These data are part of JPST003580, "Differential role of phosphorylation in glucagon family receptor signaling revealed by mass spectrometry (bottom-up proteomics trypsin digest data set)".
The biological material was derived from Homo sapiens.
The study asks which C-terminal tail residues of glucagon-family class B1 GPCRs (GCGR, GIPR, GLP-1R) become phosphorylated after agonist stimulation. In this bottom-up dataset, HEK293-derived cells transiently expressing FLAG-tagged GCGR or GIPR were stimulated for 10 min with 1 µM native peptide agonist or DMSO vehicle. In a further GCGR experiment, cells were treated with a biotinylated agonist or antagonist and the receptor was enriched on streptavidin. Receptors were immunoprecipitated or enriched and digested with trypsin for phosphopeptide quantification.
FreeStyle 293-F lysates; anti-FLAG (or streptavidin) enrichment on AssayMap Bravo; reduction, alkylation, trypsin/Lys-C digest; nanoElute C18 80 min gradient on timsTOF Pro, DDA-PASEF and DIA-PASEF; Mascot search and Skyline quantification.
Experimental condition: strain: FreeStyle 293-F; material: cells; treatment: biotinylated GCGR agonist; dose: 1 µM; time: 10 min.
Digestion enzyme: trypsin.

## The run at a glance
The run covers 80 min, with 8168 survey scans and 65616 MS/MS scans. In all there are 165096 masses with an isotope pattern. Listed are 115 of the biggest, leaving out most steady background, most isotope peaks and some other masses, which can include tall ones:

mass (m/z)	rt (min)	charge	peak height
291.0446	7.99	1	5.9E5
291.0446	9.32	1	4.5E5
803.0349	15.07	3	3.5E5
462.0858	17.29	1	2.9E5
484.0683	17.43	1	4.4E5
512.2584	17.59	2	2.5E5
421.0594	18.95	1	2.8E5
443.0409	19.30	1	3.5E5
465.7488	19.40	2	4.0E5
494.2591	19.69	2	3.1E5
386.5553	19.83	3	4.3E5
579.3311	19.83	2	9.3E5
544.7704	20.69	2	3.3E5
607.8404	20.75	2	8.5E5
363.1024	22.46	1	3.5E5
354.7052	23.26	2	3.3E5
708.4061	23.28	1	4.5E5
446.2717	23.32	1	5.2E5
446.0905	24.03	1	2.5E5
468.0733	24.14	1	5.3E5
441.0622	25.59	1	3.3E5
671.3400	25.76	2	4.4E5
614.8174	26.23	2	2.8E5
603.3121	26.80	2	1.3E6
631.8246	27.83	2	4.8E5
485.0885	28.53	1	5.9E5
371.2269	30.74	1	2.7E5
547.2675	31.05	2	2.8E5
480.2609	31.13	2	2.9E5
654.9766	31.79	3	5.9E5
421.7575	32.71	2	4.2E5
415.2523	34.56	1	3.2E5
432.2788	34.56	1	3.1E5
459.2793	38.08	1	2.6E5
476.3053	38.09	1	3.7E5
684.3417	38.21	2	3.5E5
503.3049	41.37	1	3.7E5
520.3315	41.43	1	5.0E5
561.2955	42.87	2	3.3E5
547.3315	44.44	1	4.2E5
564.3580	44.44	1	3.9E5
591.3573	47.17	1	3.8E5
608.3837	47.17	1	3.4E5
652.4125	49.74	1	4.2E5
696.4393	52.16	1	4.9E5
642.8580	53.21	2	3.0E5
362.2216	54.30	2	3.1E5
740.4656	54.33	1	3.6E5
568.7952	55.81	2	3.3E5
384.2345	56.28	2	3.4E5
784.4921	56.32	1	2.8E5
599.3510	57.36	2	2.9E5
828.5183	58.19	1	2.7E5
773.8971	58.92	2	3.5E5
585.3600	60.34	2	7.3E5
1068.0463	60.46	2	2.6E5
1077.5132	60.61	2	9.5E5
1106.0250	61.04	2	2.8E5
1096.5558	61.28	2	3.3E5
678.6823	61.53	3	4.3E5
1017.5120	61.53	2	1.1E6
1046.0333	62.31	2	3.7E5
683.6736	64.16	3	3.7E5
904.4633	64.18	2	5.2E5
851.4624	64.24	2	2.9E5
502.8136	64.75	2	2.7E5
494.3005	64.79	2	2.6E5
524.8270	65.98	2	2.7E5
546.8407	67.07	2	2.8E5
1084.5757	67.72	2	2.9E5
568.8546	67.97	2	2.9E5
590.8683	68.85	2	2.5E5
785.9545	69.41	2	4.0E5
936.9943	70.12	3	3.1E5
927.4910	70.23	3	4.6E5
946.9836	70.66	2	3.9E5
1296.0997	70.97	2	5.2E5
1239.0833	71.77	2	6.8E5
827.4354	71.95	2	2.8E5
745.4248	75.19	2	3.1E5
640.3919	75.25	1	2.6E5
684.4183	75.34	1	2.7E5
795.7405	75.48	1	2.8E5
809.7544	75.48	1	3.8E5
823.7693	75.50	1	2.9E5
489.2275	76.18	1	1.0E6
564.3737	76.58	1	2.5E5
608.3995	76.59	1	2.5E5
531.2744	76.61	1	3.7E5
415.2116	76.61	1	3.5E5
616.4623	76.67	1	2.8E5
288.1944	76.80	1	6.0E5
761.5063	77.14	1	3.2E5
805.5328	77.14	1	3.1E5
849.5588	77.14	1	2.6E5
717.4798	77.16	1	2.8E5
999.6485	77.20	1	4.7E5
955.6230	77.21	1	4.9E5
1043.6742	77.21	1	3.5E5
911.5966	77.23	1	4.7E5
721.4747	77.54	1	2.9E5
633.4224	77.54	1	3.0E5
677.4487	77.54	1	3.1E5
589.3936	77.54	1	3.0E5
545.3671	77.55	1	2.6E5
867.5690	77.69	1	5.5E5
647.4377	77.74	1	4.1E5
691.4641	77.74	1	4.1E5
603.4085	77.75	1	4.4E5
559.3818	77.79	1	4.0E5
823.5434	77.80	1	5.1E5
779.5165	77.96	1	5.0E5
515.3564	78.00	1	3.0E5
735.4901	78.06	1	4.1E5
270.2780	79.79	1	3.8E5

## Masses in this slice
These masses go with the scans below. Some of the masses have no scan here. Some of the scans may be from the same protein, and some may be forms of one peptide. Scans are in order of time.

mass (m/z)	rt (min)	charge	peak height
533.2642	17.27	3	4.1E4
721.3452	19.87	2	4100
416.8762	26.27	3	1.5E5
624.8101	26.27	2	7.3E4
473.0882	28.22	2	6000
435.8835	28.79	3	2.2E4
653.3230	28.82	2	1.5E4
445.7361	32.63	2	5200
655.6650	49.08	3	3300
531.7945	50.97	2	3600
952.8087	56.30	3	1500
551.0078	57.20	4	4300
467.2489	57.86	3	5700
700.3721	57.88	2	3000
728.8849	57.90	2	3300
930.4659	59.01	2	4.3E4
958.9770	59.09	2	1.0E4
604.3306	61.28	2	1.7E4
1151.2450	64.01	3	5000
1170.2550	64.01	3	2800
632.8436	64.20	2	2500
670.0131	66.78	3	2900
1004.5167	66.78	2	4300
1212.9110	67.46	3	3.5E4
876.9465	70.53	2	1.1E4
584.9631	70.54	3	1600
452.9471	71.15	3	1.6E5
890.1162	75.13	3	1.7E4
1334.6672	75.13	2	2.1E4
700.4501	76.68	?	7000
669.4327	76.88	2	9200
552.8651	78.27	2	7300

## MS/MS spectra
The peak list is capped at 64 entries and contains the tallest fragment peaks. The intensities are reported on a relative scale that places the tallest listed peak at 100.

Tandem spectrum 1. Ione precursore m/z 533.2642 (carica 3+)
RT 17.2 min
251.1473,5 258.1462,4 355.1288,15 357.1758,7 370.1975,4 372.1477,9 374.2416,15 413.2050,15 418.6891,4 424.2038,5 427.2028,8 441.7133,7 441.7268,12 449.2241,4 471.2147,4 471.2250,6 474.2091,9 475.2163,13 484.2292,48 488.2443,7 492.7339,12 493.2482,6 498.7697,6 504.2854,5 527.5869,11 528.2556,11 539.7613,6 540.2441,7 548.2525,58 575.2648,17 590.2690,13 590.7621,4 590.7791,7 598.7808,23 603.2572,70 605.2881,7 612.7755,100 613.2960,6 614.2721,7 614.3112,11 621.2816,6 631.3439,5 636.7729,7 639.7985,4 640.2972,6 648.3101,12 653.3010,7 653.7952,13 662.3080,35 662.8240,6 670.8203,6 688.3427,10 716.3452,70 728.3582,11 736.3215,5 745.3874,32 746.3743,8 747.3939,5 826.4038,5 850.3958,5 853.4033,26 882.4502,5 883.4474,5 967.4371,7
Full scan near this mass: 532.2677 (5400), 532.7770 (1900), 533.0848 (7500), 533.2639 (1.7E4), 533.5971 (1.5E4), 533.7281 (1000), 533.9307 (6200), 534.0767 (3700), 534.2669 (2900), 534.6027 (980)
Interpretation: (+57.02)-RMEELHNQEVQK (0.55); alternatively RM(+57.02)EELHNQEVQK (0.10); alternatively RME(+57.02)ELHNQEVQK (0.05)
The fragments leave the site open.
From: Non-POU domain-containing octamer-binding protein (NONO, Q15233), if the peptide is right
Annotated peaks (first sequence): 258.1462 y(2)-NH3, 357.1758 int QEV, 374.2416 y(3), 418.6891 b(6)-NH3^2, 427.2028 b(6)^2, 441.7268 y(7)^2, 471.2250 int NQEV, 474.2091 b(3), 475.2163 b(7)-H2O^2, 484.2292 b(7)^2, 527.5869 precursor-NH3^3, 548.2525 b(8)^2, 575.2648 a(4), 603.2572 b(4), 612.7755 b(9)^2, 614.3112 y(5)-NH3, 631.3439 y(5), 653.3010 b(10)-H2O^2, 653.7952 b(10)-NH3^2, 662.3080 b(10)^2, 688.3427 a(5), 716.3452 b(5), 728.3582 y(6)-NH3, 745.3874 y(6), 853.4033 b(6), 882.4502 y(7), 883.4474 y(7)+i, 967.4371 b(7)

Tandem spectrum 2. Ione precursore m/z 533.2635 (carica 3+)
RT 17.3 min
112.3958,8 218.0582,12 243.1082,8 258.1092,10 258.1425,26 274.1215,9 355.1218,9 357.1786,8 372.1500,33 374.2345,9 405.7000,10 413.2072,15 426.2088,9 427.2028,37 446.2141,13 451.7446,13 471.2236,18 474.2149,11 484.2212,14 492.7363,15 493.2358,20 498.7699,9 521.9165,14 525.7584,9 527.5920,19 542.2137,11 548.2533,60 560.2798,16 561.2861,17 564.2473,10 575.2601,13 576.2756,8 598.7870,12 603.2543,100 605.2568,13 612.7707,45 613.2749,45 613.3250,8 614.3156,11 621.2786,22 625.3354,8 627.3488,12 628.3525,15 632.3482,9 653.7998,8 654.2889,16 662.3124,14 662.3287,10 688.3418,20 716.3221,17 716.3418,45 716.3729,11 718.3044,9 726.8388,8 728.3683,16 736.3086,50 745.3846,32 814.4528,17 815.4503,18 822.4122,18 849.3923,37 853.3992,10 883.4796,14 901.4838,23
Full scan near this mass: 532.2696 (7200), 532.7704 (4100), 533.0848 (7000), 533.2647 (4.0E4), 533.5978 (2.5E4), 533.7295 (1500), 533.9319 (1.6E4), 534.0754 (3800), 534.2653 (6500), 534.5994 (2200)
Interpretation: (+57.02)-RMEELHNQEVQK (0.60); alternatively RM(+57.02)EELHNQEVQK (0.05)
The fragments leave the site open.
From: Non-POU domain-containing octamer-binding protein (NONO, Q15233), if the peptide is right
Annotated peaks (first sequence): 243.1082 int NQ, 258.1092 int QE, 258.1425 y(2)-NH3, 357.1786 int QEV, 372.1500 int NQE, 374.2345 y(3), 427.2028 b(6)^2, 446.2141 a(3), 474.2149 b(3), 484.2212 b(7)^2, 527.5920 precursor-NH3^3, 548.2533 b(8)^2, 575.2601 a(4), 603.2543 b(4), 612.7707 b(9)^2, 613.2749 b(9)^2+i, 613.3250 y(5)-H2O, 614.3156 y(5)-NH3, 653.7998 b(10)-NH3^2, 662.3124 b(10)^2, 688.3418 a(5), 716.3418 b(5), 728.3683 y(6)-NH3, 745.3846 y(6), 853.3992 b(6)

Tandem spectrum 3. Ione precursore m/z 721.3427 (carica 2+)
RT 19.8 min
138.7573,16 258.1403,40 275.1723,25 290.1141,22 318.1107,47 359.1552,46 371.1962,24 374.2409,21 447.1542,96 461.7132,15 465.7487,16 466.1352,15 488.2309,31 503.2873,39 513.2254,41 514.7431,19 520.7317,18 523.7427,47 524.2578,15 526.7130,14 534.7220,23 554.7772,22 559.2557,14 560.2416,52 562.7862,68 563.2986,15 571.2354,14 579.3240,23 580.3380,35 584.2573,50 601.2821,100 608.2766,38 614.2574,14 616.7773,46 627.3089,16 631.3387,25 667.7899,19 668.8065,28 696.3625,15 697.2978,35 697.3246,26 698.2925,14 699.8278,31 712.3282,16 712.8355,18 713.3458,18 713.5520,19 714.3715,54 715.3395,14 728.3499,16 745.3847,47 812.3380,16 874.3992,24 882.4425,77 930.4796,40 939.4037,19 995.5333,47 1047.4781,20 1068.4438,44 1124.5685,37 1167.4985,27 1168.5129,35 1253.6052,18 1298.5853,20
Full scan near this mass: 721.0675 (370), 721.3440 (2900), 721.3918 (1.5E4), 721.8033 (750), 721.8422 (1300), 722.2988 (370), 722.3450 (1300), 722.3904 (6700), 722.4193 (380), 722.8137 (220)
Interpretation: (+57.02)-MEELHNQEVQK (0.85)
From: Non-POU domain-containing octamer-binding protein (NONO, Q15233)
Annotated peaks: 258.1403 y(2)-NH3, 275.1723 y(2), 290.1141 a(2), 318.1107 b(2), 374.2409 y(3), 447.1542 b(3), 503.2873 y(4), 534.7220 b(8)^2, 560.2416 b(4), 562.7862 y(9)^2, 584.2573 b(9)^2, 627.3089 y(10)^2, 631.3387 y(5), 697.2978 b(5), 712.3282 precursor-H2O^2, 712.8355 precursor-NH3^2, 728.3499 y(6)-NH3, 745.3847 y(6), 882.4425 y(7), 939.4037 b(7), 995.5333 y(8), 1068.4438 b(8), 1124.5685 y(9), 1167.4985 b(9), 1253.6052 y(10)

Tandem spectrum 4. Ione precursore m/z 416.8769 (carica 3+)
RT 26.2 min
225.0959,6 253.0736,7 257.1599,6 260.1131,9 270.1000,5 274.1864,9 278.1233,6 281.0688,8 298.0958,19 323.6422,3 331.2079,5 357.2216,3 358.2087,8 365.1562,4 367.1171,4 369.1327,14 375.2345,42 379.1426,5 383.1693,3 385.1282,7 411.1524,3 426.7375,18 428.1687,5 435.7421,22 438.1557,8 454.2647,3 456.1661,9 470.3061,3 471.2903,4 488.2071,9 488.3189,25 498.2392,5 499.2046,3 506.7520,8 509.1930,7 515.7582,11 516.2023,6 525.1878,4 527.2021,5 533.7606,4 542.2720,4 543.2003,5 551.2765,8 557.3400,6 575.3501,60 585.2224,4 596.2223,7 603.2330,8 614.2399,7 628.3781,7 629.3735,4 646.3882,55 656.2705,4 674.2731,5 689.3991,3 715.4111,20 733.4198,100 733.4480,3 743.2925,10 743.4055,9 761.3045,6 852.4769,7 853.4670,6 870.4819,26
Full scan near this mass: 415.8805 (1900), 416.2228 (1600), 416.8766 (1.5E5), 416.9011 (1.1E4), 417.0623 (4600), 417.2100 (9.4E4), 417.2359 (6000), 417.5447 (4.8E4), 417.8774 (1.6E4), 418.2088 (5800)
Interpretation: FAC(+57.02)HSASLTVR (0.99)
From: Non-POU domain-containing octamer-binding protein (NONO, Q15233)
Annotated peaks: 225.0959 int HS, 257.1599 y(2)-NH3, 270.1000 int C(+57.02)H-CO, 274.1864 y(2), 298.0958 int C(+57.02)H, 357.2216 y(3)-H2O, 358.2087 y(3)-NH3, 367.1171 int C(+57.02)HS-H2O, 369.1327 int AC(+57.02)H, 375.2345 y(3), 379.1426 b(3), 383.1693 int HSAS, 385.1282 int C(+57.02)HS, 426.7375 y(8)-H2O^2, 435.7421 y(8)^2, 456.1661 int AC(+57.02)HS, 470.3061 y(4)-H2O, 471.2903 y(4)-NH3, 488.2071 a(4), 488.3189 y(4), 506.7520 y(9)-H2O^2, 515.7582 y(9)^2, 516.2023 b(4), 542.2720 y(10)-H2O^2, 551.2765 y(10)^2, 557.3400 y(5)-H2O, 575.3501 y(5), 585.2224 b(5)-H2O, 603.2330 b(5), 628.3781 y(6)-H2O, 646.3882 y(6), 674.2731 b(6), 715.4111 y(7)-H2O, 733.4198 y(7), 743.2925 b(7)-H2O, 761.3045 b(7), 870.4819 y(8)

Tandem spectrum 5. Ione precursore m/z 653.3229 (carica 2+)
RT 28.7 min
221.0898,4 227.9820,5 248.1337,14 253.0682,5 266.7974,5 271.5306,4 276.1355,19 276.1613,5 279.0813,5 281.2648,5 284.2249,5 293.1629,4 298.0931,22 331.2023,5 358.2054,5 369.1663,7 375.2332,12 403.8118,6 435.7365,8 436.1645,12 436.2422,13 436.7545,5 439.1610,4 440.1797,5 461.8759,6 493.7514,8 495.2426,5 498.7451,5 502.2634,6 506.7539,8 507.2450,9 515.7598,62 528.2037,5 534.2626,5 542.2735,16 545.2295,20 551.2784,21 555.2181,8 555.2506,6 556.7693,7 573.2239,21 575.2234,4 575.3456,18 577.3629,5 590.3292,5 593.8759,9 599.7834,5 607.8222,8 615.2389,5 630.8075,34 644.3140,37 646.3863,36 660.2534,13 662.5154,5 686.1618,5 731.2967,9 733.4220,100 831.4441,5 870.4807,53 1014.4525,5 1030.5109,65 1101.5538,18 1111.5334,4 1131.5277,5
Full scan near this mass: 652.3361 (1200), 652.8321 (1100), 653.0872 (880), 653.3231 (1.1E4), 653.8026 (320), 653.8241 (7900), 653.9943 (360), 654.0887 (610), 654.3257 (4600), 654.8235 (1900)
Against scan 4, this peptide measures about 57.02 Da heavier. Recurring here: that scan's y(3), y(5), y(6), y(7), y(8), y(8)^2, y(9)^2 and y(10)^2. Shifted by that mass: that scan's b(3) to 436.1645, b(4) to 573.2239, b(5) to 660.2534, b(6) to 731.2967.
Interpretation: (+57.02)-FAC(+57.02)HSASLTVR (0.85)
From: Non-POU domain-containing octamer-binding protein (NONO, Q15233)
Annotated peaks: 276.1355 b(2), 358.2054 y(3)-NH3, 375.2332 y(3), 435.7365 y(8)^2, 436.1645 b(3), 506.7539 y(9)-H2O^2, 507.2450 y(9)-NH3^2, 515.7598 y(9)^2, 542.2735 y(10)-H2O^2, 545.2295 a(4), 551.2784 y(10)^2, 555.2181 b(4)-H2O, 573.2239 b(4), 575.3456 y(5), 644.3140 precursor-H2O^2, 646.3863 y(6), 660.2534 b(5), 731.2967 b(6), 733.4220 y(7), 870.4807 y(8), 1014.4525 b(9)-H2O, 1030.5109 y(9), 1101.5538 y(10), 1131.5277 b(10)

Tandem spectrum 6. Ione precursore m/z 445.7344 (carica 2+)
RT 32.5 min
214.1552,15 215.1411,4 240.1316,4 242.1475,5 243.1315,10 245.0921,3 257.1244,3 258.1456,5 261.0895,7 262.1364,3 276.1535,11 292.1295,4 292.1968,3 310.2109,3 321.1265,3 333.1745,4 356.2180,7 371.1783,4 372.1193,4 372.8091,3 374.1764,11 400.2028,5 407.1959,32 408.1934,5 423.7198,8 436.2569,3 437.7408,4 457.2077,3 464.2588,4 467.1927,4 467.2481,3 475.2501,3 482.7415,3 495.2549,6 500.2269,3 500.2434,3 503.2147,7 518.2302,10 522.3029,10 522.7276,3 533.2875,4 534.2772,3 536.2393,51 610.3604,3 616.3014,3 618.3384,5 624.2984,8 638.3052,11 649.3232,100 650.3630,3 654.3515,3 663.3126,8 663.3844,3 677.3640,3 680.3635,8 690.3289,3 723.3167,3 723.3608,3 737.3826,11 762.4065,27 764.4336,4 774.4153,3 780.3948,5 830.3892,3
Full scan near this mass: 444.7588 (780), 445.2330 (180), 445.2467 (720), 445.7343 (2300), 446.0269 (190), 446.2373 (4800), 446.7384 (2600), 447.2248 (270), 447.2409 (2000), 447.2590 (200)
Interpretation: (+57.02)-ALIEMEK (0.85)
From: Non-POU domain-containing octamer-binding protein (NONO, Q15233)
Annotated peaks: 214.1552 a(2), 215.1411 int IE-CO, 242.1475 b(2), 243.1315 int IE, 258.1456 y(2)-H2O, 261.0895 int EM, 276.1535 y(2), 356.2180 int LIE, 374.1764 int IEM, 407.1959 y(3), 503.2147 int IEME, 518.2302 y(4)-H2O, 536.2393 y(4), 649.3232 y(5), 762.4065 y(6)

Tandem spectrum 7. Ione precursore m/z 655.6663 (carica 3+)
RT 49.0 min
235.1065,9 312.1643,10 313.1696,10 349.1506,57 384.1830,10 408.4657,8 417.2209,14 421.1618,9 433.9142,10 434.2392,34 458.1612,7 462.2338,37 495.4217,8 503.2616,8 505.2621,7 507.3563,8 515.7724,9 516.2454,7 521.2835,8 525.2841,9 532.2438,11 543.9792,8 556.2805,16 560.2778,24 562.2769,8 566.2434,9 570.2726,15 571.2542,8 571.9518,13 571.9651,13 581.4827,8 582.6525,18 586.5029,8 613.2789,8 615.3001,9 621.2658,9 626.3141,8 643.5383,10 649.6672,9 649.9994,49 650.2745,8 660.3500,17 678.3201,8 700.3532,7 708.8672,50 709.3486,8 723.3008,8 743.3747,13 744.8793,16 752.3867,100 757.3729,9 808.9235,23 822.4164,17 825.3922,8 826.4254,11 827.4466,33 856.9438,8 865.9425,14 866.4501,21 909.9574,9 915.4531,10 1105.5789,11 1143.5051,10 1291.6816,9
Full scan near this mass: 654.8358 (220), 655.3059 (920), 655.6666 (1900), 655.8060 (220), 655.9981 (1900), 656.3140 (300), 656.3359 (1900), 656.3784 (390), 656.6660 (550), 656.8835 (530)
Interpretation: FSNISPENHISLTNVVGH (0.99)
From: Interferon-inducible double-stranded RNA-dependent protein kinase activator A (PRKRA, O75569)
Annotated peaks: 235.1065 b(2), 312.1643 y(3), 349.1506 b(3), 434.2392 a(4), 462.2338 b(4), 525.2841 y(5), 532.2438 b(5)-NH3, 570.2726 b(10)^2, 626.3141 y(6), 649.6672 precursor-H2O^3, 649.9994 precursor-NH3^3, 660.3500 y(12)^2, 678.3201 int PENHIS, 700.3532 y(13)-NH3^2, 708.8672 y(13)^2, 743.3747 y(14)-H2O^2, 752.3867 y(14)^2, 808.9235 y(15)^2, 826.4254 y(8), 856.9438 y(16)-H2O^2, 865.9425 y(16)^2, 866.4501 y(16)^2+i

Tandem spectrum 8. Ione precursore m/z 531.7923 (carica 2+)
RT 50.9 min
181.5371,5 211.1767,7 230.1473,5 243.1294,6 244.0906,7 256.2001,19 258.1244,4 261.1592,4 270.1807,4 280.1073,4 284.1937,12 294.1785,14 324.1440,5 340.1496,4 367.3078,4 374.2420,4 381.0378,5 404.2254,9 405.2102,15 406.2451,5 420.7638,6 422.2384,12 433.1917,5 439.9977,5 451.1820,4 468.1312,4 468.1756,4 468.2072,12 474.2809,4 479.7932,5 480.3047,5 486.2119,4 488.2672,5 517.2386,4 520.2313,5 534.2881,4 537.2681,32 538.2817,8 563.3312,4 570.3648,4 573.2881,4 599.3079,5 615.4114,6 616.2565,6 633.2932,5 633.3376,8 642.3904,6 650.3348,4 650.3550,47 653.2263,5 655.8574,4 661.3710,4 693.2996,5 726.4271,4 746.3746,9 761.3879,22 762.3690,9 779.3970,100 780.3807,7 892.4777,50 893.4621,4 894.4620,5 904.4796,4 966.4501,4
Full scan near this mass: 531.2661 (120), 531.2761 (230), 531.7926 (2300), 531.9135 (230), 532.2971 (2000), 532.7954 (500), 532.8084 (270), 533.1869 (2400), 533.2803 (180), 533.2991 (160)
Interpretation: (+57.02)-ILELDQFK (0.85)
From: X-ray repair cross-complementing protein 6 (XRCC6, P12956)
Annotated peaks: 244.0906 int DQ, 256.2001 a(2), 284.1937 b(2), 294.1785 y(2), 405.2102 y(3)-NH3, 422.2384 y(3), 520.2313 y(4)-NH3, 537.2681 y(4), 650.3550 y(5), 761.3879 y(6)-H2O, 762.3690 y(6)-NH3, 779.3970 y(6), 892.4777 y(7)

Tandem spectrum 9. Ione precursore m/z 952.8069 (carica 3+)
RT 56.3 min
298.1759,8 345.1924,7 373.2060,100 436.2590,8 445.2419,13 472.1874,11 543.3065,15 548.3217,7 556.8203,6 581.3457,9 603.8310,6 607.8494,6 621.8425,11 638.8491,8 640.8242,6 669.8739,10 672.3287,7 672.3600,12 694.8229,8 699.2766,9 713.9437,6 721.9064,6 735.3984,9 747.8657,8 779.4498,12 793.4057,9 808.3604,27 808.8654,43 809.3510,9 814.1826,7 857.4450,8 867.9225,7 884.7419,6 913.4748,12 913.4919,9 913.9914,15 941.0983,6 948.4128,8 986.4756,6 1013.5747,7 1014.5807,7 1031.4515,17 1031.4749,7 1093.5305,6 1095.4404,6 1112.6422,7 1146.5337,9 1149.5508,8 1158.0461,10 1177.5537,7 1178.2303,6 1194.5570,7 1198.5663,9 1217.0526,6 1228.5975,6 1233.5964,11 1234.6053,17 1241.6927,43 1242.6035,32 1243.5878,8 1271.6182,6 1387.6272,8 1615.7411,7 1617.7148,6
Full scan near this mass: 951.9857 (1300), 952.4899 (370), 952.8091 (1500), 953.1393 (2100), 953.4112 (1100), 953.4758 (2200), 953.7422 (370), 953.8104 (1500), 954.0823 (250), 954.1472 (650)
Interpretation: LTTFPRPVTVEPMDQLDDEEGLPEK (0.90)
From: Non-POU domain-containing octamer-binding protein (NONO, Q15233)
Annotated peaks: 298.1759 b(3)-H2O, 373.2060 y(3), 445.2419 b(4)-H2O, 472.1874 int PMDQ, 543.3065 y(5), 548.3217 b(10)-NH3^2, 556.8203 b(10)^2, 669.8739 b(12)^2, 672.3600 y(6), 735.3984 b(13)^2, 808.3604 y(14)^2, 808.8654 y(14)^2+i, 913.4748 b(16)^2, 1013.5747 b(9), 1014.5807 b(9)+i, 1031.4515 y(9), 1112.6422 b(10), 1177.5537 b(21)-NH3^2, 1233.5964 b(22)-H2O^2, 1241.6927 b(11), 1242.6035 b(22)^2, 1387.6272 y(12), 1615.7411 y(14)

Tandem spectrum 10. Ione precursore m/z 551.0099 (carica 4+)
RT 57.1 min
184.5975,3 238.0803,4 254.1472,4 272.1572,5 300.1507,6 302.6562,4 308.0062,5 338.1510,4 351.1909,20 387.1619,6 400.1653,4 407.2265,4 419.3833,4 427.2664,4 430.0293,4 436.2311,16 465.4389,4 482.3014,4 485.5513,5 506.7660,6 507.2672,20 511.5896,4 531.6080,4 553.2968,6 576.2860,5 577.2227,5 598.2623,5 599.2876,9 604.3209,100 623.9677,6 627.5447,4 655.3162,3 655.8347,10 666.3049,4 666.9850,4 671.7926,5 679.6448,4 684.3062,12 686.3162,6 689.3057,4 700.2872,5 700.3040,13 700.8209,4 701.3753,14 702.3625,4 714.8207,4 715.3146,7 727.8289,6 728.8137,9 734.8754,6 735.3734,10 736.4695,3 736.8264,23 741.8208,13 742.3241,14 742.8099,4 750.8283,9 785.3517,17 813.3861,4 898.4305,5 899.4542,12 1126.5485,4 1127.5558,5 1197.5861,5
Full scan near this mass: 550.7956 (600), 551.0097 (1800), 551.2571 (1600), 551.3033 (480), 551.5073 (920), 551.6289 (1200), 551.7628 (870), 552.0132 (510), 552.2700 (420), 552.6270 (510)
Interpretation: FGQAATMEGIGAIGGTPPAFNR plus a calcium ion in place of two protons (+37.947 Da), site not determined (0.40)
From: Non-POU domain-containing octamer-binding protein (NONO, Q15233), if the peptide is right
Annotated peaks: 351.1909 y(6)^2, 436.2311 y(3), 506.7660 y(10)-NH3^2, 507.2672 y(4), 604.3209 y(5), 689.3057 b(7)-H2O, 701.3753 y(6)

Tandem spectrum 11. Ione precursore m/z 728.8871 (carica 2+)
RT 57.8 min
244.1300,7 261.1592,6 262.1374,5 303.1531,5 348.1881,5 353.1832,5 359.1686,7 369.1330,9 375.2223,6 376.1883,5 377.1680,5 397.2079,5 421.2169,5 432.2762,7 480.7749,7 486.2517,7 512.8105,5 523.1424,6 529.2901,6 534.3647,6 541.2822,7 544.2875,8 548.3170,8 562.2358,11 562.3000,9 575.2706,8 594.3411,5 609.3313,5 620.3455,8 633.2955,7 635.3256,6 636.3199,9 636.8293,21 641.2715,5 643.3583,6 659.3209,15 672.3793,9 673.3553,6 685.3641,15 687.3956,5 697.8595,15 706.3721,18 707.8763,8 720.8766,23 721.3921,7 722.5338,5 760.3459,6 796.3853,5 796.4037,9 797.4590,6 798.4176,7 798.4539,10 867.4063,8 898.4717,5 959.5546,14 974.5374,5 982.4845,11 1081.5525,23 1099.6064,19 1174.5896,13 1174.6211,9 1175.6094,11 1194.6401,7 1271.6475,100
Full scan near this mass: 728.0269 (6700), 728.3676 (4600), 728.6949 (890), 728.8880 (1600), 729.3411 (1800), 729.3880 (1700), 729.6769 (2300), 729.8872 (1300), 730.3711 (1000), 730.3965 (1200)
Interpretation: (+57.02)-KPGGFDISLFYR (0.35); alternatively K(+57.02)PGGFDISLFYR (0.05)
The fragments leave the site open.
From: X-ray repair cross-complementing protein 6 (XRCC6, P12956), if the peptide is right
Annotated peaks (first sequence): 359.1686 int PGGF, 376.1883 int FDI, 421.2169 b(8)-H2O^2, 544.2875 b(5), 636.3199 y(11)^2, 659.3209 b(6), 685.3641 y(5), 798.4539 y(6), 1174.5896 y(10), 1271.6475 y(11)

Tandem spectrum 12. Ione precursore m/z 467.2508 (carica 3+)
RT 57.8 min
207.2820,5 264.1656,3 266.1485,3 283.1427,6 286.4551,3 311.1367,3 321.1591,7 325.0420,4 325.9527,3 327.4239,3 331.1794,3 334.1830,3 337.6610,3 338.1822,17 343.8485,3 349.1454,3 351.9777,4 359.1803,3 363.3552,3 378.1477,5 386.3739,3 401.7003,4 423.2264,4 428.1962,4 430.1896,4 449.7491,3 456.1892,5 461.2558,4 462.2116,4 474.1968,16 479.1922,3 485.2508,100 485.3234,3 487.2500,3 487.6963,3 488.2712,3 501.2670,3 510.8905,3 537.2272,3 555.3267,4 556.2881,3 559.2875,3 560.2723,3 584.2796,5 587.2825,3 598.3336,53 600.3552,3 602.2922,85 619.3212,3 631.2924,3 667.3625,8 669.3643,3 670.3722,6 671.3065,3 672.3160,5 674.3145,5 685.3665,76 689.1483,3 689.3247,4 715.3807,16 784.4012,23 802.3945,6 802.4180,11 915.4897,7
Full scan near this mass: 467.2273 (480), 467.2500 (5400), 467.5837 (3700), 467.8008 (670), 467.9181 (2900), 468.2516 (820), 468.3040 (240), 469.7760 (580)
Interpretation: KPGGFDISLFYR (0.99)
From: X-ray repair cross-complementing protein 6 (XRCC6, P12956)
Annotated peaks: 266.1485 b(3)-NH3, 283.1427 int FY-CO, 311.1367 int FY, 321.1591 y(2)-NH3, 334.1830 y(5)-H2O^2, 338.1822 y(2), 474.1968 int PGGFD, 485.2508 y(3), 559.2875 y(9)^2, 584.2796 b(6)-H2O, 587.2825 int PGGFDI, 598.3336 y(4), 602.2922 b(6), 667.3625 y(5)-H2O, 685.3665 y(5), 715.3807 b(7), 784.4012 b(8)-H2O, 915.4897 b(9)

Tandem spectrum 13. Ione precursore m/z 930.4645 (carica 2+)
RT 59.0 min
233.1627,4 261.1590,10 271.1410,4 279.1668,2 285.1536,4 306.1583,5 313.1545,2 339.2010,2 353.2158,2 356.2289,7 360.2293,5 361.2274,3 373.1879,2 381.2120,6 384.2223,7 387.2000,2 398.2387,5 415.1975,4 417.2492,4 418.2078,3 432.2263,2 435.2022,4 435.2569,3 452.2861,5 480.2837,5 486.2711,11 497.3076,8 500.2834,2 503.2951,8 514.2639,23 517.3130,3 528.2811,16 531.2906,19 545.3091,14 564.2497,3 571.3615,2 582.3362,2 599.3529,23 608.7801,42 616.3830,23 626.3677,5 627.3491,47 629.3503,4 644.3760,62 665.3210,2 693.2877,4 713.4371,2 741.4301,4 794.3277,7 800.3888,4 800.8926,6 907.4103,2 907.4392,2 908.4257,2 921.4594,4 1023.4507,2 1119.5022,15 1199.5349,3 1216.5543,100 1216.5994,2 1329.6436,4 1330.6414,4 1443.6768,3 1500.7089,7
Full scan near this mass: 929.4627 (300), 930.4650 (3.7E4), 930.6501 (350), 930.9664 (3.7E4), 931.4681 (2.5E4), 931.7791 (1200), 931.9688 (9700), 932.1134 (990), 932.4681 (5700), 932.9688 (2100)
Interpretation: LFVGNLPPDITEEEMR (0.99)
From: Non-POU domain-containing octamer-binding protein (NONO, Q15233)
Annotated peaks: 233.1627 a(2), 261.1590 b(2), 271.1410 int VGN, 285.1536 int GNL, 306.1583 y(2), 360.2293 b(3), 384.2223 int VGNL, 417.2492 b(4), 418.2078 int FVGN, 435.2022 y(3), 503.2951 a(5), 514.2639 b(5)-NH3, 531.2906 b(5), 564.2497 y(4), 608.7801 y(10)^2, 616.3830 a(6), 626.3677 b(6)-H2O, 627.3491 b(6)-NH3, 644.3760 b(6), 665.3210 y(11)^2, 693.2877 y(5), 713.4371 a(7), 741.4301 b(7), 794.3277 y(6), 800.3888 y(14)^2, 800.8926 y(14)^2+i, 907.4103 y(7), 921.4594 precursor-H2O^2, 1119.5022 y(9), 1199.5349 y(10)-NH3, 1216.5543 y(10), 1329.6436 y(11), 1330.6414 y(11)+i, 1443.6768 y(12), 1500.7089 y(13)

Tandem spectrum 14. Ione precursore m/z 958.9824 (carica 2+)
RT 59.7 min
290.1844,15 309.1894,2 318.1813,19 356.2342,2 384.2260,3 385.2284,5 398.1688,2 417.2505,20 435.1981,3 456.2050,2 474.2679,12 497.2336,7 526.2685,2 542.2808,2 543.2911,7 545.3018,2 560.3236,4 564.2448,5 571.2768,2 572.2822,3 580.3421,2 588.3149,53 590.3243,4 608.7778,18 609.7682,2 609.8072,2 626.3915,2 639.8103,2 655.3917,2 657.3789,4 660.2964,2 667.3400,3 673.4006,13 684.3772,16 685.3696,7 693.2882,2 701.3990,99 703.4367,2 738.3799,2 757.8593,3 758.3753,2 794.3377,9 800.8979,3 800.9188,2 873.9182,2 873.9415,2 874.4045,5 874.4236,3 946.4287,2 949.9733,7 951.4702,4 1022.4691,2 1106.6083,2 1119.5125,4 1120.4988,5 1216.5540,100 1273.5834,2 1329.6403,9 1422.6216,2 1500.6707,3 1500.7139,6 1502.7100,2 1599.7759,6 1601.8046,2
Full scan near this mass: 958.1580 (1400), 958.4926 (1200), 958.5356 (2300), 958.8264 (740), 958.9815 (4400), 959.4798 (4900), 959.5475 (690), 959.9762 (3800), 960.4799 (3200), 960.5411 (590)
Against scan 13, the neutral mass is about 57.04 Da heavier. The peaks in common include that scan's y(4), y(5), y(6), y(9), y(10), y(10)^2, y(11) and y(13). Moved by the same mass: that scan's b(5) to 588.3149, b(6) to 701.3990.
Interpretation: (+57.02)-LFVGNLPPDITEEEMR (0.90)
From: Non-POU domain-containing octamer-binding protein (NONO, Q15233)
Annotated peaks: 290.1844 a(2), 318.1813 b(2), 384.2260 int VGNL, 417.2505 b(3), 435.1981 y(3), 474.2679 b(4), 560.3236 a(5), 564.2448 y(4), 588.3149 b(5), 608.7778 y(10)^2, 673.4006 a(6), 684.3772 b(6)-NH3, 693.2882 y(5), 701.3990 b(6), 794.3377 y(6), 873.9182 y(15)^2, 874.4236 y(15)^2+i, 949.9733 precursor-H2O^2, 1119.5125 y(9), 1216.5540 y(10), 1329.6403 y(11), 1500.7139 y(13), 1599.7759 y(14)

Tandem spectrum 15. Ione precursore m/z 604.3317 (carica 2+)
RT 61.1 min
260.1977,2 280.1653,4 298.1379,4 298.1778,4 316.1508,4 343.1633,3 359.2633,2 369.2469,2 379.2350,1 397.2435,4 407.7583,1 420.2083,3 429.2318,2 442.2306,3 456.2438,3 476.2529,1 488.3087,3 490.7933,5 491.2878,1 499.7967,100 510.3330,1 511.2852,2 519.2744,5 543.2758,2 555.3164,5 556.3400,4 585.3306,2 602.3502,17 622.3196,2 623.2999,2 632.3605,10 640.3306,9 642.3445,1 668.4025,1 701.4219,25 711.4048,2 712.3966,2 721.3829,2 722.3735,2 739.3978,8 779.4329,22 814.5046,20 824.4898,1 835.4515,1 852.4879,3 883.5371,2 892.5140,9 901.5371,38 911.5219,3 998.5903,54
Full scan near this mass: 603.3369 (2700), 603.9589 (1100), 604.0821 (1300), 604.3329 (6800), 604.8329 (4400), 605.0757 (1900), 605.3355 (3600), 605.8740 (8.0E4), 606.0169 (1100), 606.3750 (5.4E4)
Interpretation: DSLIFLVDASK (0.90)
From: X-ray repair cross-complementing protein 6 (XRCC6, P12956)
Annotated peaks: 298.1379 b(3)-H2O, 316.1508 b(3), 420.2083 y(4), 429.2318 b(4), 519.2744 y(5), 632.3605 y(6), 779.4329 y(7), 892.5140 y(8)

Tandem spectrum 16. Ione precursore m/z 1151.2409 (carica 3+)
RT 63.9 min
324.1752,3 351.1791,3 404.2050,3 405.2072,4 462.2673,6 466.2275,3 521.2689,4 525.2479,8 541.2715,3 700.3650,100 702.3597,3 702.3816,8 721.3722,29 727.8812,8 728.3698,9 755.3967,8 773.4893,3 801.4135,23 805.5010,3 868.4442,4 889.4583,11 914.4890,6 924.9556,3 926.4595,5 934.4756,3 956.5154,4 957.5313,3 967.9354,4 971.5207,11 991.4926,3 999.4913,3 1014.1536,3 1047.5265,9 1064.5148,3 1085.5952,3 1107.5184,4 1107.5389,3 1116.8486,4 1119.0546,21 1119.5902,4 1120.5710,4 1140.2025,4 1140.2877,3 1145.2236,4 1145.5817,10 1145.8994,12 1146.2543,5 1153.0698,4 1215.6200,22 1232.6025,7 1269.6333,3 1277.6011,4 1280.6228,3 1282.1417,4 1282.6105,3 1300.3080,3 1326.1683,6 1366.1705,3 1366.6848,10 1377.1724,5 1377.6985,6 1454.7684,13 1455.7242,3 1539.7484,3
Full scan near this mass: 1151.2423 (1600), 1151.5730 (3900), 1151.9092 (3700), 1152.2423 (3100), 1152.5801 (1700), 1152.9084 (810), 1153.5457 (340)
Interpretation: GAMPPAPVPAGTPAPPGPATMMPDGTLGLTPPTTER (0.90)
From: Non-POU domain-containing octamer-binding protein (NONO, Q15233)
Annotated peaks: 405.2072 y(3), 525.2479 b(6), 700.3650 y(6), 721.3722 b(8), 727.8812 y(14)^2, 801.4135 y(7), 889.4583 b(10), 914.4890 y(8), 971.5207 y(9), 1047.5265 b(12), 1119.0546 y(22)^2, 1145.2236 precursor-H2O^3, 1145.5817 precursor-NH3^3, 1215.6200 b(14), 1282.1417 y(26)^2, 1366.1705 y(28)^2, 1454.7684 y(14), 1455.7242 y(30)-NH3^2, 1539.7484 y(32)-NH3^2

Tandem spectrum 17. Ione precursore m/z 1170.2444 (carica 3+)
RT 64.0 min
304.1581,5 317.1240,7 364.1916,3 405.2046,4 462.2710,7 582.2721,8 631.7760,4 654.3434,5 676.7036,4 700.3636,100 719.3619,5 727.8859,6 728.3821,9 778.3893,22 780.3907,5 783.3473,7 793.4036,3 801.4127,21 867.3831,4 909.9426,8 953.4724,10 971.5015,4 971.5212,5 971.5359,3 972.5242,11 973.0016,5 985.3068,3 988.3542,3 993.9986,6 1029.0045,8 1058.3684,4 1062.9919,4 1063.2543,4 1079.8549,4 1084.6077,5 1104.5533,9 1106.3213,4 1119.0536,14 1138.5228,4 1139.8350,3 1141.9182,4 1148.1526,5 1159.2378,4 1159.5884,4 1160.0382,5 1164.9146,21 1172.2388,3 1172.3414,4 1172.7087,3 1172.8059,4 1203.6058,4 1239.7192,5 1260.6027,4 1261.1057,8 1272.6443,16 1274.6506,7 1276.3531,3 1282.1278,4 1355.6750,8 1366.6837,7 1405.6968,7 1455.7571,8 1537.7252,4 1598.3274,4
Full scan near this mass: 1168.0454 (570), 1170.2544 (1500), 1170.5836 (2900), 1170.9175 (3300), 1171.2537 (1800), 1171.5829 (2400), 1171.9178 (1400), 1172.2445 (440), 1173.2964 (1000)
Interpretation: (+57.02)-GAMPPAPVPAGTPAPPGPATMMPDGTLGLTPPTTER (0.35)
From: Non-POU domain-containing octamer-binding protein (NONO, Q15233), if the peptide is right
Annotated peaks: 304.1581 y(2), 317.1240 b(3), 405.2046 y(3), 462.2710 int PPAPV, 582.2721 b(6), 700.3636 y(6), 719.3619 y(14)-NH3^2, 727.8859 y(14)^2, 728.3821 y(14)^2+i, 778.3893 b(8), 793.4036 y(15)^2, 801.4127 y(7), 971.5212 y(9), 1084.6077 y(10), 1104.5533 b(12), 1119.0536 y(22)^2, 1272.6443 b(14), 1282.1278 y(26)^2

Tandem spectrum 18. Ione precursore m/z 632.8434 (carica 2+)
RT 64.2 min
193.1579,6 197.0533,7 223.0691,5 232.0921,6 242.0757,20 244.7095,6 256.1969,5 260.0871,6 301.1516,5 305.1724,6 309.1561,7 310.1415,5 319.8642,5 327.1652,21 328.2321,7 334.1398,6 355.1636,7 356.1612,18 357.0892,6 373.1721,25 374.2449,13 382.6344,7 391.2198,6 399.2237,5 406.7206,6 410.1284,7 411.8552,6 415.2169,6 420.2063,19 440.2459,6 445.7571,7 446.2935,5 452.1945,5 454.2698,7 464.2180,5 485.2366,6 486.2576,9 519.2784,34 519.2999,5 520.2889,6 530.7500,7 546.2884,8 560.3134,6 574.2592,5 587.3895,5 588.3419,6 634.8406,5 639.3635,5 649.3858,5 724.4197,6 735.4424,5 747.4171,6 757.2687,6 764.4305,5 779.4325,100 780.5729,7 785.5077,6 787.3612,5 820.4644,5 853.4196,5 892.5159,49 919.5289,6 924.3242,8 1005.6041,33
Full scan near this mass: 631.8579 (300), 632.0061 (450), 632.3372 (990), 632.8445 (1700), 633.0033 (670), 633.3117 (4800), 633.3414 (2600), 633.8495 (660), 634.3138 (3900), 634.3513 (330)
Relative to scan 15, the neutral mass is about 57.02 Da heavier. Shared peaks include that scan's y(4), y(5), y(7) and y(8). Moved by the same mass: scan 15's b(3) to 373.1721, b(4) to 486.2576.
Interpretation: (+57.02)-DSLIFLVDASK (0.70)
From: X-ray repair cross-complementing protein 6 (XRCC6, P12956), if the peptide is right
Annotated peaks: 232.0921 a(2), 242.0757 b(2)-H2O, 260.0871 b(2), 355.1636 b(3)-H2O, 373.1721 b(3), 374.2449 int LIF, 399.2237 int LVDA, 420.2063 y(4), 486.2576 b(4), 519.2784 y(5), 779.4325 y(7), 892.5159 y(8), 1005.6041 y(9)

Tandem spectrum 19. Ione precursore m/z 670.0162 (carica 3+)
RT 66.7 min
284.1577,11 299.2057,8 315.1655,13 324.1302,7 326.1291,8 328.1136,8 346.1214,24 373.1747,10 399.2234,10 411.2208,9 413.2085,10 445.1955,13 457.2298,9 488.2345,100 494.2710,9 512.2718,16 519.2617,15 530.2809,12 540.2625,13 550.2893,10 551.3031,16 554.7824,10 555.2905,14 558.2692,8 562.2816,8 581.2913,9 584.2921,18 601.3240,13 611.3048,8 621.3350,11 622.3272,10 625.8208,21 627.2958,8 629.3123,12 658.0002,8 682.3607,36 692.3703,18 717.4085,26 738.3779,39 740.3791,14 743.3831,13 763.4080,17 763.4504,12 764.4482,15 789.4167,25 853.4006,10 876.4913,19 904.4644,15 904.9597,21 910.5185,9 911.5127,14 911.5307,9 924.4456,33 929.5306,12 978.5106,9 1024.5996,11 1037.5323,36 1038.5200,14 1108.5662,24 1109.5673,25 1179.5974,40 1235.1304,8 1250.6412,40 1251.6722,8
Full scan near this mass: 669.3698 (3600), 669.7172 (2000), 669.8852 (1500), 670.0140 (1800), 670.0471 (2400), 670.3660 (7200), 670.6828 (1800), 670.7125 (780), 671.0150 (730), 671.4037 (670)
Interpretation: SLTEDVLAAALADHLPEDK (0.99)
From: GPI-anchor transamidase component PIGS (PIGS, Q96S52)
Annotated peaks: 284.1577 b(3)-H2O, 324.1302 int ADH, 328.1136 int TED-H2O, 346.1214 int TED, 373.1747 y(3)-H2O, 399.2234 int DVLA, 413.2085 b(4)-H2O, 445.1955 int TEDV, 457.2298 int EDVL, 488.2345 y(4), 519.2617 y(9)^2, 554.7824 y(10)^2, 581.2913 y(11)-H2O^2, 584.2921 y(5)-NH3, 601.3240 y(5), 625.8208 y(12)^2, 627.2958 b(6)-H2O, 682.3607 y(13)^2, 738.3779 y(6), 740.3791 b(7)-H2O, 789.4167 y(15)^2, 853.4006 y(7), 904.4644 y(17)^2, 904.9597 y(17)^2+i, 924.4456 y(8), 1037.5323 y(9), 1108.5662 y(10), 1109.5673 y(10)+i, 1179.5974 y(11), 1250.6412 y(12)

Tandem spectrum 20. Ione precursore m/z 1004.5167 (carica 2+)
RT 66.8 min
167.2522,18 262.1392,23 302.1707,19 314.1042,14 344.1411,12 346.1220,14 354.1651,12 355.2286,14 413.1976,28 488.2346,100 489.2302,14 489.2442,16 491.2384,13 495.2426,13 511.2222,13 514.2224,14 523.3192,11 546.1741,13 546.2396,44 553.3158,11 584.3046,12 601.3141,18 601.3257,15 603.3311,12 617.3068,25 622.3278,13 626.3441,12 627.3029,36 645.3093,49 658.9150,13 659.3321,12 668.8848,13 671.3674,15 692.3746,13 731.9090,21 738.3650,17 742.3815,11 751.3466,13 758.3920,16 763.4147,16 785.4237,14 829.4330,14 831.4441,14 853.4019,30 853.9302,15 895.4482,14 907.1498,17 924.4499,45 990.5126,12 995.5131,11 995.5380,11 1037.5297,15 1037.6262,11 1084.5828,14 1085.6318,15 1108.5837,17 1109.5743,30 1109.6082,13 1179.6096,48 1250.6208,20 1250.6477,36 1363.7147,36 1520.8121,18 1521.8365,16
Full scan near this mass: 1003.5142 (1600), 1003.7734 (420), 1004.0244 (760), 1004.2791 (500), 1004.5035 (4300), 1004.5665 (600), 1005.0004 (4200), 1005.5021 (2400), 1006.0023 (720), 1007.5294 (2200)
Same neutral mass as scan 19, at another charge and at about the same time. Shared peaks include that scan's y(5), y(6), y(7), y(8), y(9), y(10), y(11) and y(12).
Interpretation: SLTEDVLAAALADHLPEDK (0.99)
From: GPI-anchor transamidase component PIGS (PIGS, Q96S52)
Annotated peaks: 262.1392 y(2), 302.1707 b(3), 346.1220 int TED, 413.1976 b(4)-H2O, 488.2346 y(4), 546.2396 b(5), 601.3141 y(5), 617.3068 y(12)-NH3^2, 627.3029 b(6)-H2O, 645.3093 b(6), 731.9090 y(14)^2, 738.3650 y(6), 758.3920 b(7), 829.4330 b(8), 853.4019 y(7), 853.9302 y(16)^2, 895.4482 y(17)-H2O^2, 924.4499 y(8), 995.5131 precursor-H2O^2, 1037.5297 y(9), 1084.5828 b(11), 1108.5837 y(10), 1179.6096 y(11), 1250.6477 y(12), 1363.7147 y(13), 1520.8121 b(15)

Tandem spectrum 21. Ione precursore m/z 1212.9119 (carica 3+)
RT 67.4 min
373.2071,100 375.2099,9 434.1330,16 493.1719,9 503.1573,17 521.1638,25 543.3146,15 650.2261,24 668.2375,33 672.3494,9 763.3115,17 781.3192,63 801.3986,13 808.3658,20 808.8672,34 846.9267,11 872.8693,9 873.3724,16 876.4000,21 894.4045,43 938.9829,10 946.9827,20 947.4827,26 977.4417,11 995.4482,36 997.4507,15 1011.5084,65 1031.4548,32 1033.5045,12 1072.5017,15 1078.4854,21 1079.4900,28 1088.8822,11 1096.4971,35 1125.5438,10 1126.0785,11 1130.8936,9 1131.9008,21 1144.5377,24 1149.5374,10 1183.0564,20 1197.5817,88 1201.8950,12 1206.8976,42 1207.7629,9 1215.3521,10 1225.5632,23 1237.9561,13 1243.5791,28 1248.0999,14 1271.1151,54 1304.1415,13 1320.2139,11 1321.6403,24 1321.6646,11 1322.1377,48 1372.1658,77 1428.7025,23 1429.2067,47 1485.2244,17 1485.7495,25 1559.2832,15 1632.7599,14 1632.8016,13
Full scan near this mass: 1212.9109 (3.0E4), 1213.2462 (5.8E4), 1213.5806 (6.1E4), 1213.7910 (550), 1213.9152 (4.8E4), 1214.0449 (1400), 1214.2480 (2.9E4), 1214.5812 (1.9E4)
Against scan 9, the neutral mass is about 780.32 Da heavier. Recurring here: that scan's y(3), y(5), y(6), y(9) and y(14)^2. Moved by the same mass, divided by the ion's charge: scan 9's b(10)^2 to 946.9827 (b(17)^2 here), b(13)^2 to 1125.5438 (b(20)^2 here), b(22)^2 to 1632.7599 (b(29)^2 here).
Interpretation: C(+57.02)SEGSFLLTTFPRPVTVEPMDQLDDEEGLPEK (0.99)
From: Non-POU domain-containing octamer-binding protein (NONO, Q15233)
Annotated peaks: 373.2071 y(3), 434.1330 b(4), 493.1719 a(5), 503.1573 b(5)-H2O, 521.1638 b(5), 543.3146 y(5), 650.2261 b(6)-H2O, 668.2375 b(6), 672.3494 y(6), 763.3115 b(7)-H2O, 781.3192 b(7), 801.3986 y(7), 808.3658 y(14)^2, 808.8672 y(14)^2+i, 846.9267 b(15)^2, 872.8693 y(15)^2, 873.3724 y(15)^2+i, 876.4000 b(8)-H2O, 894.4045 b(8), 946.9827 b(17)^2, 947.4827 b(17)^2+i, 977.4417 b(9)-H2O, 995.4482 b(9), 1011.5084 b(18)^2, 1031.4548 y(9), 1078.4854 b(10)-H2O, 1096.4971 b(10), 1125.5438 b(20)^2, 1144.5377 y(10), 1183.0564 b(21)^2, 1197.5817 y(21)^2, 1206.8976 precursor-H2O^3, 1225.5632 b(11)-H2O, 1243.5791 b(11), 1271.1151 y(22)^2, 1321.6403 y(23)^2, 1322.1377 y(23)^2+i, 1372.1658 y(24)^2, 1428.7025 y(25)^2, 1429.2067 y(25)^2+i, 1485.2244 y(26)^2, 1632.7599 b(29)^2

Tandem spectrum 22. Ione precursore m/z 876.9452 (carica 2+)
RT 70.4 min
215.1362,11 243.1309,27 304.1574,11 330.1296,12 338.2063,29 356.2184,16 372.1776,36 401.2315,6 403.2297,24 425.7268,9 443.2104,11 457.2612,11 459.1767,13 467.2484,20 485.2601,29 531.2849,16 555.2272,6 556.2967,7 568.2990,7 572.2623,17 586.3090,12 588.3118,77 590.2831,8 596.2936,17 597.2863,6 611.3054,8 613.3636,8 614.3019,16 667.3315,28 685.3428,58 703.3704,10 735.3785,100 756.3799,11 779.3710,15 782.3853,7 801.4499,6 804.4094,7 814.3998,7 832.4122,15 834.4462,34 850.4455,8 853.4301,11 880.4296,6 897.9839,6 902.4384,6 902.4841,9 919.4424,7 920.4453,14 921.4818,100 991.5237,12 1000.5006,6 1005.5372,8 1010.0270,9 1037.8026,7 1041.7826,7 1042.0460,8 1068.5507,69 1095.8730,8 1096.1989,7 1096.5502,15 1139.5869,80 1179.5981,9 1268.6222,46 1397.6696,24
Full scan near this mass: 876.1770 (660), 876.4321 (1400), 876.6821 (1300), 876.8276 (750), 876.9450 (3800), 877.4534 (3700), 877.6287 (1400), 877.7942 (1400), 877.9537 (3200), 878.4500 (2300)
Interpretation: ELLEEAFSVFGQVER (0.99)
From: Non-POU domain-containing octamer-binding protein (NONO, Q15233)
Annotated peaks: 215.1362 a(2), 243.1309 b(2), 304.1574 y(2), 330.1296 int EEA, 338.2063 b(3)-H2O, 356.2184 b(3), 372.1776 int LEE, 403.2297 y(3), 443.2104 int LEEA, 467.2484 b(4)-H2O, 485.2601 b(4), 531.2849 y(4), 586.3090 a(5), 588.3118 y(5), 596.2936 b(5)-H2O, 614.3019 b(5), 667.3315 b(6)-H2O, 685.3428 b(6), 735.3785 y(6), 804.4094 a(7), 814.3998 b(7)-H2O, 832.4122 b(7), 834.4462 y(7), 919.4424 b(8), 921.4818 y(8), 1000.5006 b(9)-H2O, 1068.5507 y(9), 1139.5869 y(10), 1268.6222 y(11), 1397.6696 y(12)

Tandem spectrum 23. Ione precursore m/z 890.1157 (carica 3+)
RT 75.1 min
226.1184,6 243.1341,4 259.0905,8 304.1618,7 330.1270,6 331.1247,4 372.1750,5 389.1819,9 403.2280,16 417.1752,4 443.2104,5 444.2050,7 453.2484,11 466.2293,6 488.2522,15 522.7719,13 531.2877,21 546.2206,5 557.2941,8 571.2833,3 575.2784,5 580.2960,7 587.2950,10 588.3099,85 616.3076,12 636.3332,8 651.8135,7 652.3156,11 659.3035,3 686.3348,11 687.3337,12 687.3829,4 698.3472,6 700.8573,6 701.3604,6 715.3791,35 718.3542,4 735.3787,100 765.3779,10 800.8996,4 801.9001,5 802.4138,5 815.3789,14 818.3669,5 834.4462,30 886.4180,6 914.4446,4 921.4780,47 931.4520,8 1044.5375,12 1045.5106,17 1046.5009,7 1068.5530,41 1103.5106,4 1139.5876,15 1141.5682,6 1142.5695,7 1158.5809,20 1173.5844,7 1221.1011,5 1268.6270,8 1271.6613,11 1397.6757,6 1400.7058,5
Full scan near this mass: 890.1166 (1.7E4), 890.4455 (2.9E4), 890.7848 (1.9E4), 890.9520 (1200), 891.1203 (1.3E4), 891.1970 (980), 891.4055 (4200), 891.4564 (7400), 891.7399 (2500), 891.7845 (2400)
Against scan 22, this peptide measures about 915.45 Da heavier. Shared peaks include scan 22's y(5), y(6), y(7), y(8), y(9), y(10), y(11) and y(12). Shifted by that mass: that scan's b(2) to 1158.5809 (b(10) here), b(3) to 1271.6613 (b(11) here), b(4) to 1400.7058 (b(12) here).
Interpretation: NLPQYVSNELLEEAFSVFGQVER (0.99)
From: Non-POU domain-containing octamer-binding protein (NONO, Q15233)
Annotated peaks: 226.1184 int PQ, 243.1341 int EL, 259.0905 int EE, 304.1618 y(2), 330.1270 int EEA, 331.1247 int SNE, 372.1750 int LEE, 389.1819 int PQY, 403.2280 y(3), 443.2104 int LEEA, 453.2484 b(4), 488.2522 int PQYV, 531.2877 y(4), 571.2833 y(5)-NH3, 575.2784 int PQYVS, 588.3099 y(5), 616.3076 b(5), 687.3829 a(6), 698.3472 b(6)-NH3, 715.3791 b(6), 718.3542 y(6)-NH3, 735.3787 y(6), 802.4138 b(7), 834.4462 y(7), 921.4780 y(8), 1068.5530 y(9), 1139.5876 y(10), 1158.5809 b(10), 1221.1011 y(21)^2, 1268.6270 y(11), 1271.6613 b(11), 1397.6757 y(12), 1400.7058 b(12)

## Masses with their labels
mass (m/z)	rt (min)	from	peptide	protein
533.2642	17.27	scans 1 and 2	(+57.02)-RMEELHNQEVQK (uncertain)	NONO, if the peptide is right
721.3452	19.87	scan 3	(+57.02)-MEELHNQEVQK	NONO
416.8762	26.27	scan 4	FAC(+57.02)HSASLTVR	NONO
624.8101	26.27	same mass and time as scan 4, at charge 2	FAC(+57.02)HSASLTVR	NONO
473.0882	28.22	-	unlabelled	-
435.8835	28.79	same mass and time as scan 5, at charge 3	(+57.02)-FAC(+57.02)HSASLTVR	NONO
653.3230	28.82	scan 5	(+57.02)-FAC(+57.02)HSASLTVR	NONO
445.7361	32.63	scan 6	(+57.02)-ALIEMEK	NONO
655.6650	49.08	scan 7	FSNISPENHISLTNVVGH	PRKRA
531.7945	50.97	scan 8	(+57.02)-ILELDQFK	XRCC6
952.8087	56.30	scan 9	LTTFPRPVTVEPMDQLDDEEGLPEK	NONO
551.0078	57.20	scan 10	FGQAATMEGIGAIGGTPPAFNR with a calcium ion in place of two protons (+37.947 Da); the site is not settled (only a guess)	NONO, if the peptide is right
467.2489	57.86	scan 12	KPGGFDISLFYR	XRCC6
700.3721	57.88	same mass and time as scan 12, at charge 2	KPGGFDISLFYR	XRCC6
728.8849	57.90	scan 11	(+57.02)-KPGGFDISLFYR (only a guess)	XRCC6, if the peptide is right
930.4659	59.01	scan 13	LFVGNLPPDITEEEMR	NONO
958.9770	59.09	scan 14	(+57.02)-LFVGNLPPDITEEEMR	NONO
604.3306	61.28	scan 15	DSLIFLVDASK	XRCC6
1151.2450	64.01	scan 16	GAMPPAPVPAGTPAPPGPATMMPDGTLGLTPPTTER	NONO
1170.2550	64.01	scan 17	(+57.02)-GAMPPAPVPAGTPAPPGPATMMPDGTLGLTPPTTER (only a guess)	NONO, if the peptide is right
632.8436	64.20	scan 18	(+57.02)-DSLIFLVDASK (uncertain)	XRCC6, if the peptide is right
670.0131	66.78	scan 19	SLTEDVLAAALADHLPEDK	PIGS
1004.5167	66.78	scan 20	SLTEDVLAAALADHLPEDK	PIGS
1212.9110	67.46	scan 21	C(+57.02)SEGSFLLTTFPRPVTVEPMDQLDDEEGLPEK	NONO
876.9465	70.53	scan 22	ELLEEAFSVFGQVER	NONO
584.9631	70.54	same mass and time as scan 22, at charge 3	ELLEEAFSVFGQVER	NONO
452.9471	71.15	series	likely a PEG-type polymer or detergent, one of a series 44.026 Da apart in neutral mass	-
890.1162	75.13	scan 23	NLPQYVSNELLEEAFSVFGQVER	NONO
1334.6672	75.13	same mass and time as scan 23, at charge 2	NLPQYVSNELLEEAFSVFGQVER	NONO
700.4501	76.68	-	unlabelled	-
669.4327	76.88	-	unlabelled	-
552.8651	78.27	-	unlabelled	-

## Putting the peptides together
- Scans 3, 4, 5, 6, 9, 13, 14, 16, 21, 22 and 23: 9 peptides of Non-POU domain-containing octamer-binding protein (NONO, Q15233). These scans cover residues 76-91, 143-176, 208-239, 273-279, 326-336 and 399-434 of its 471 residues. Scans 1, 2, 10 and 17 may belong here too.
- Scans 8, 12 and 15: 3 peptides of X-ray repair cross-complementing protein 6 (XRCC6, P12956). These scans cover residues 36-46, 116-123 and 207-218 of its 609 residues. Scans 11 and 18 may belong here too.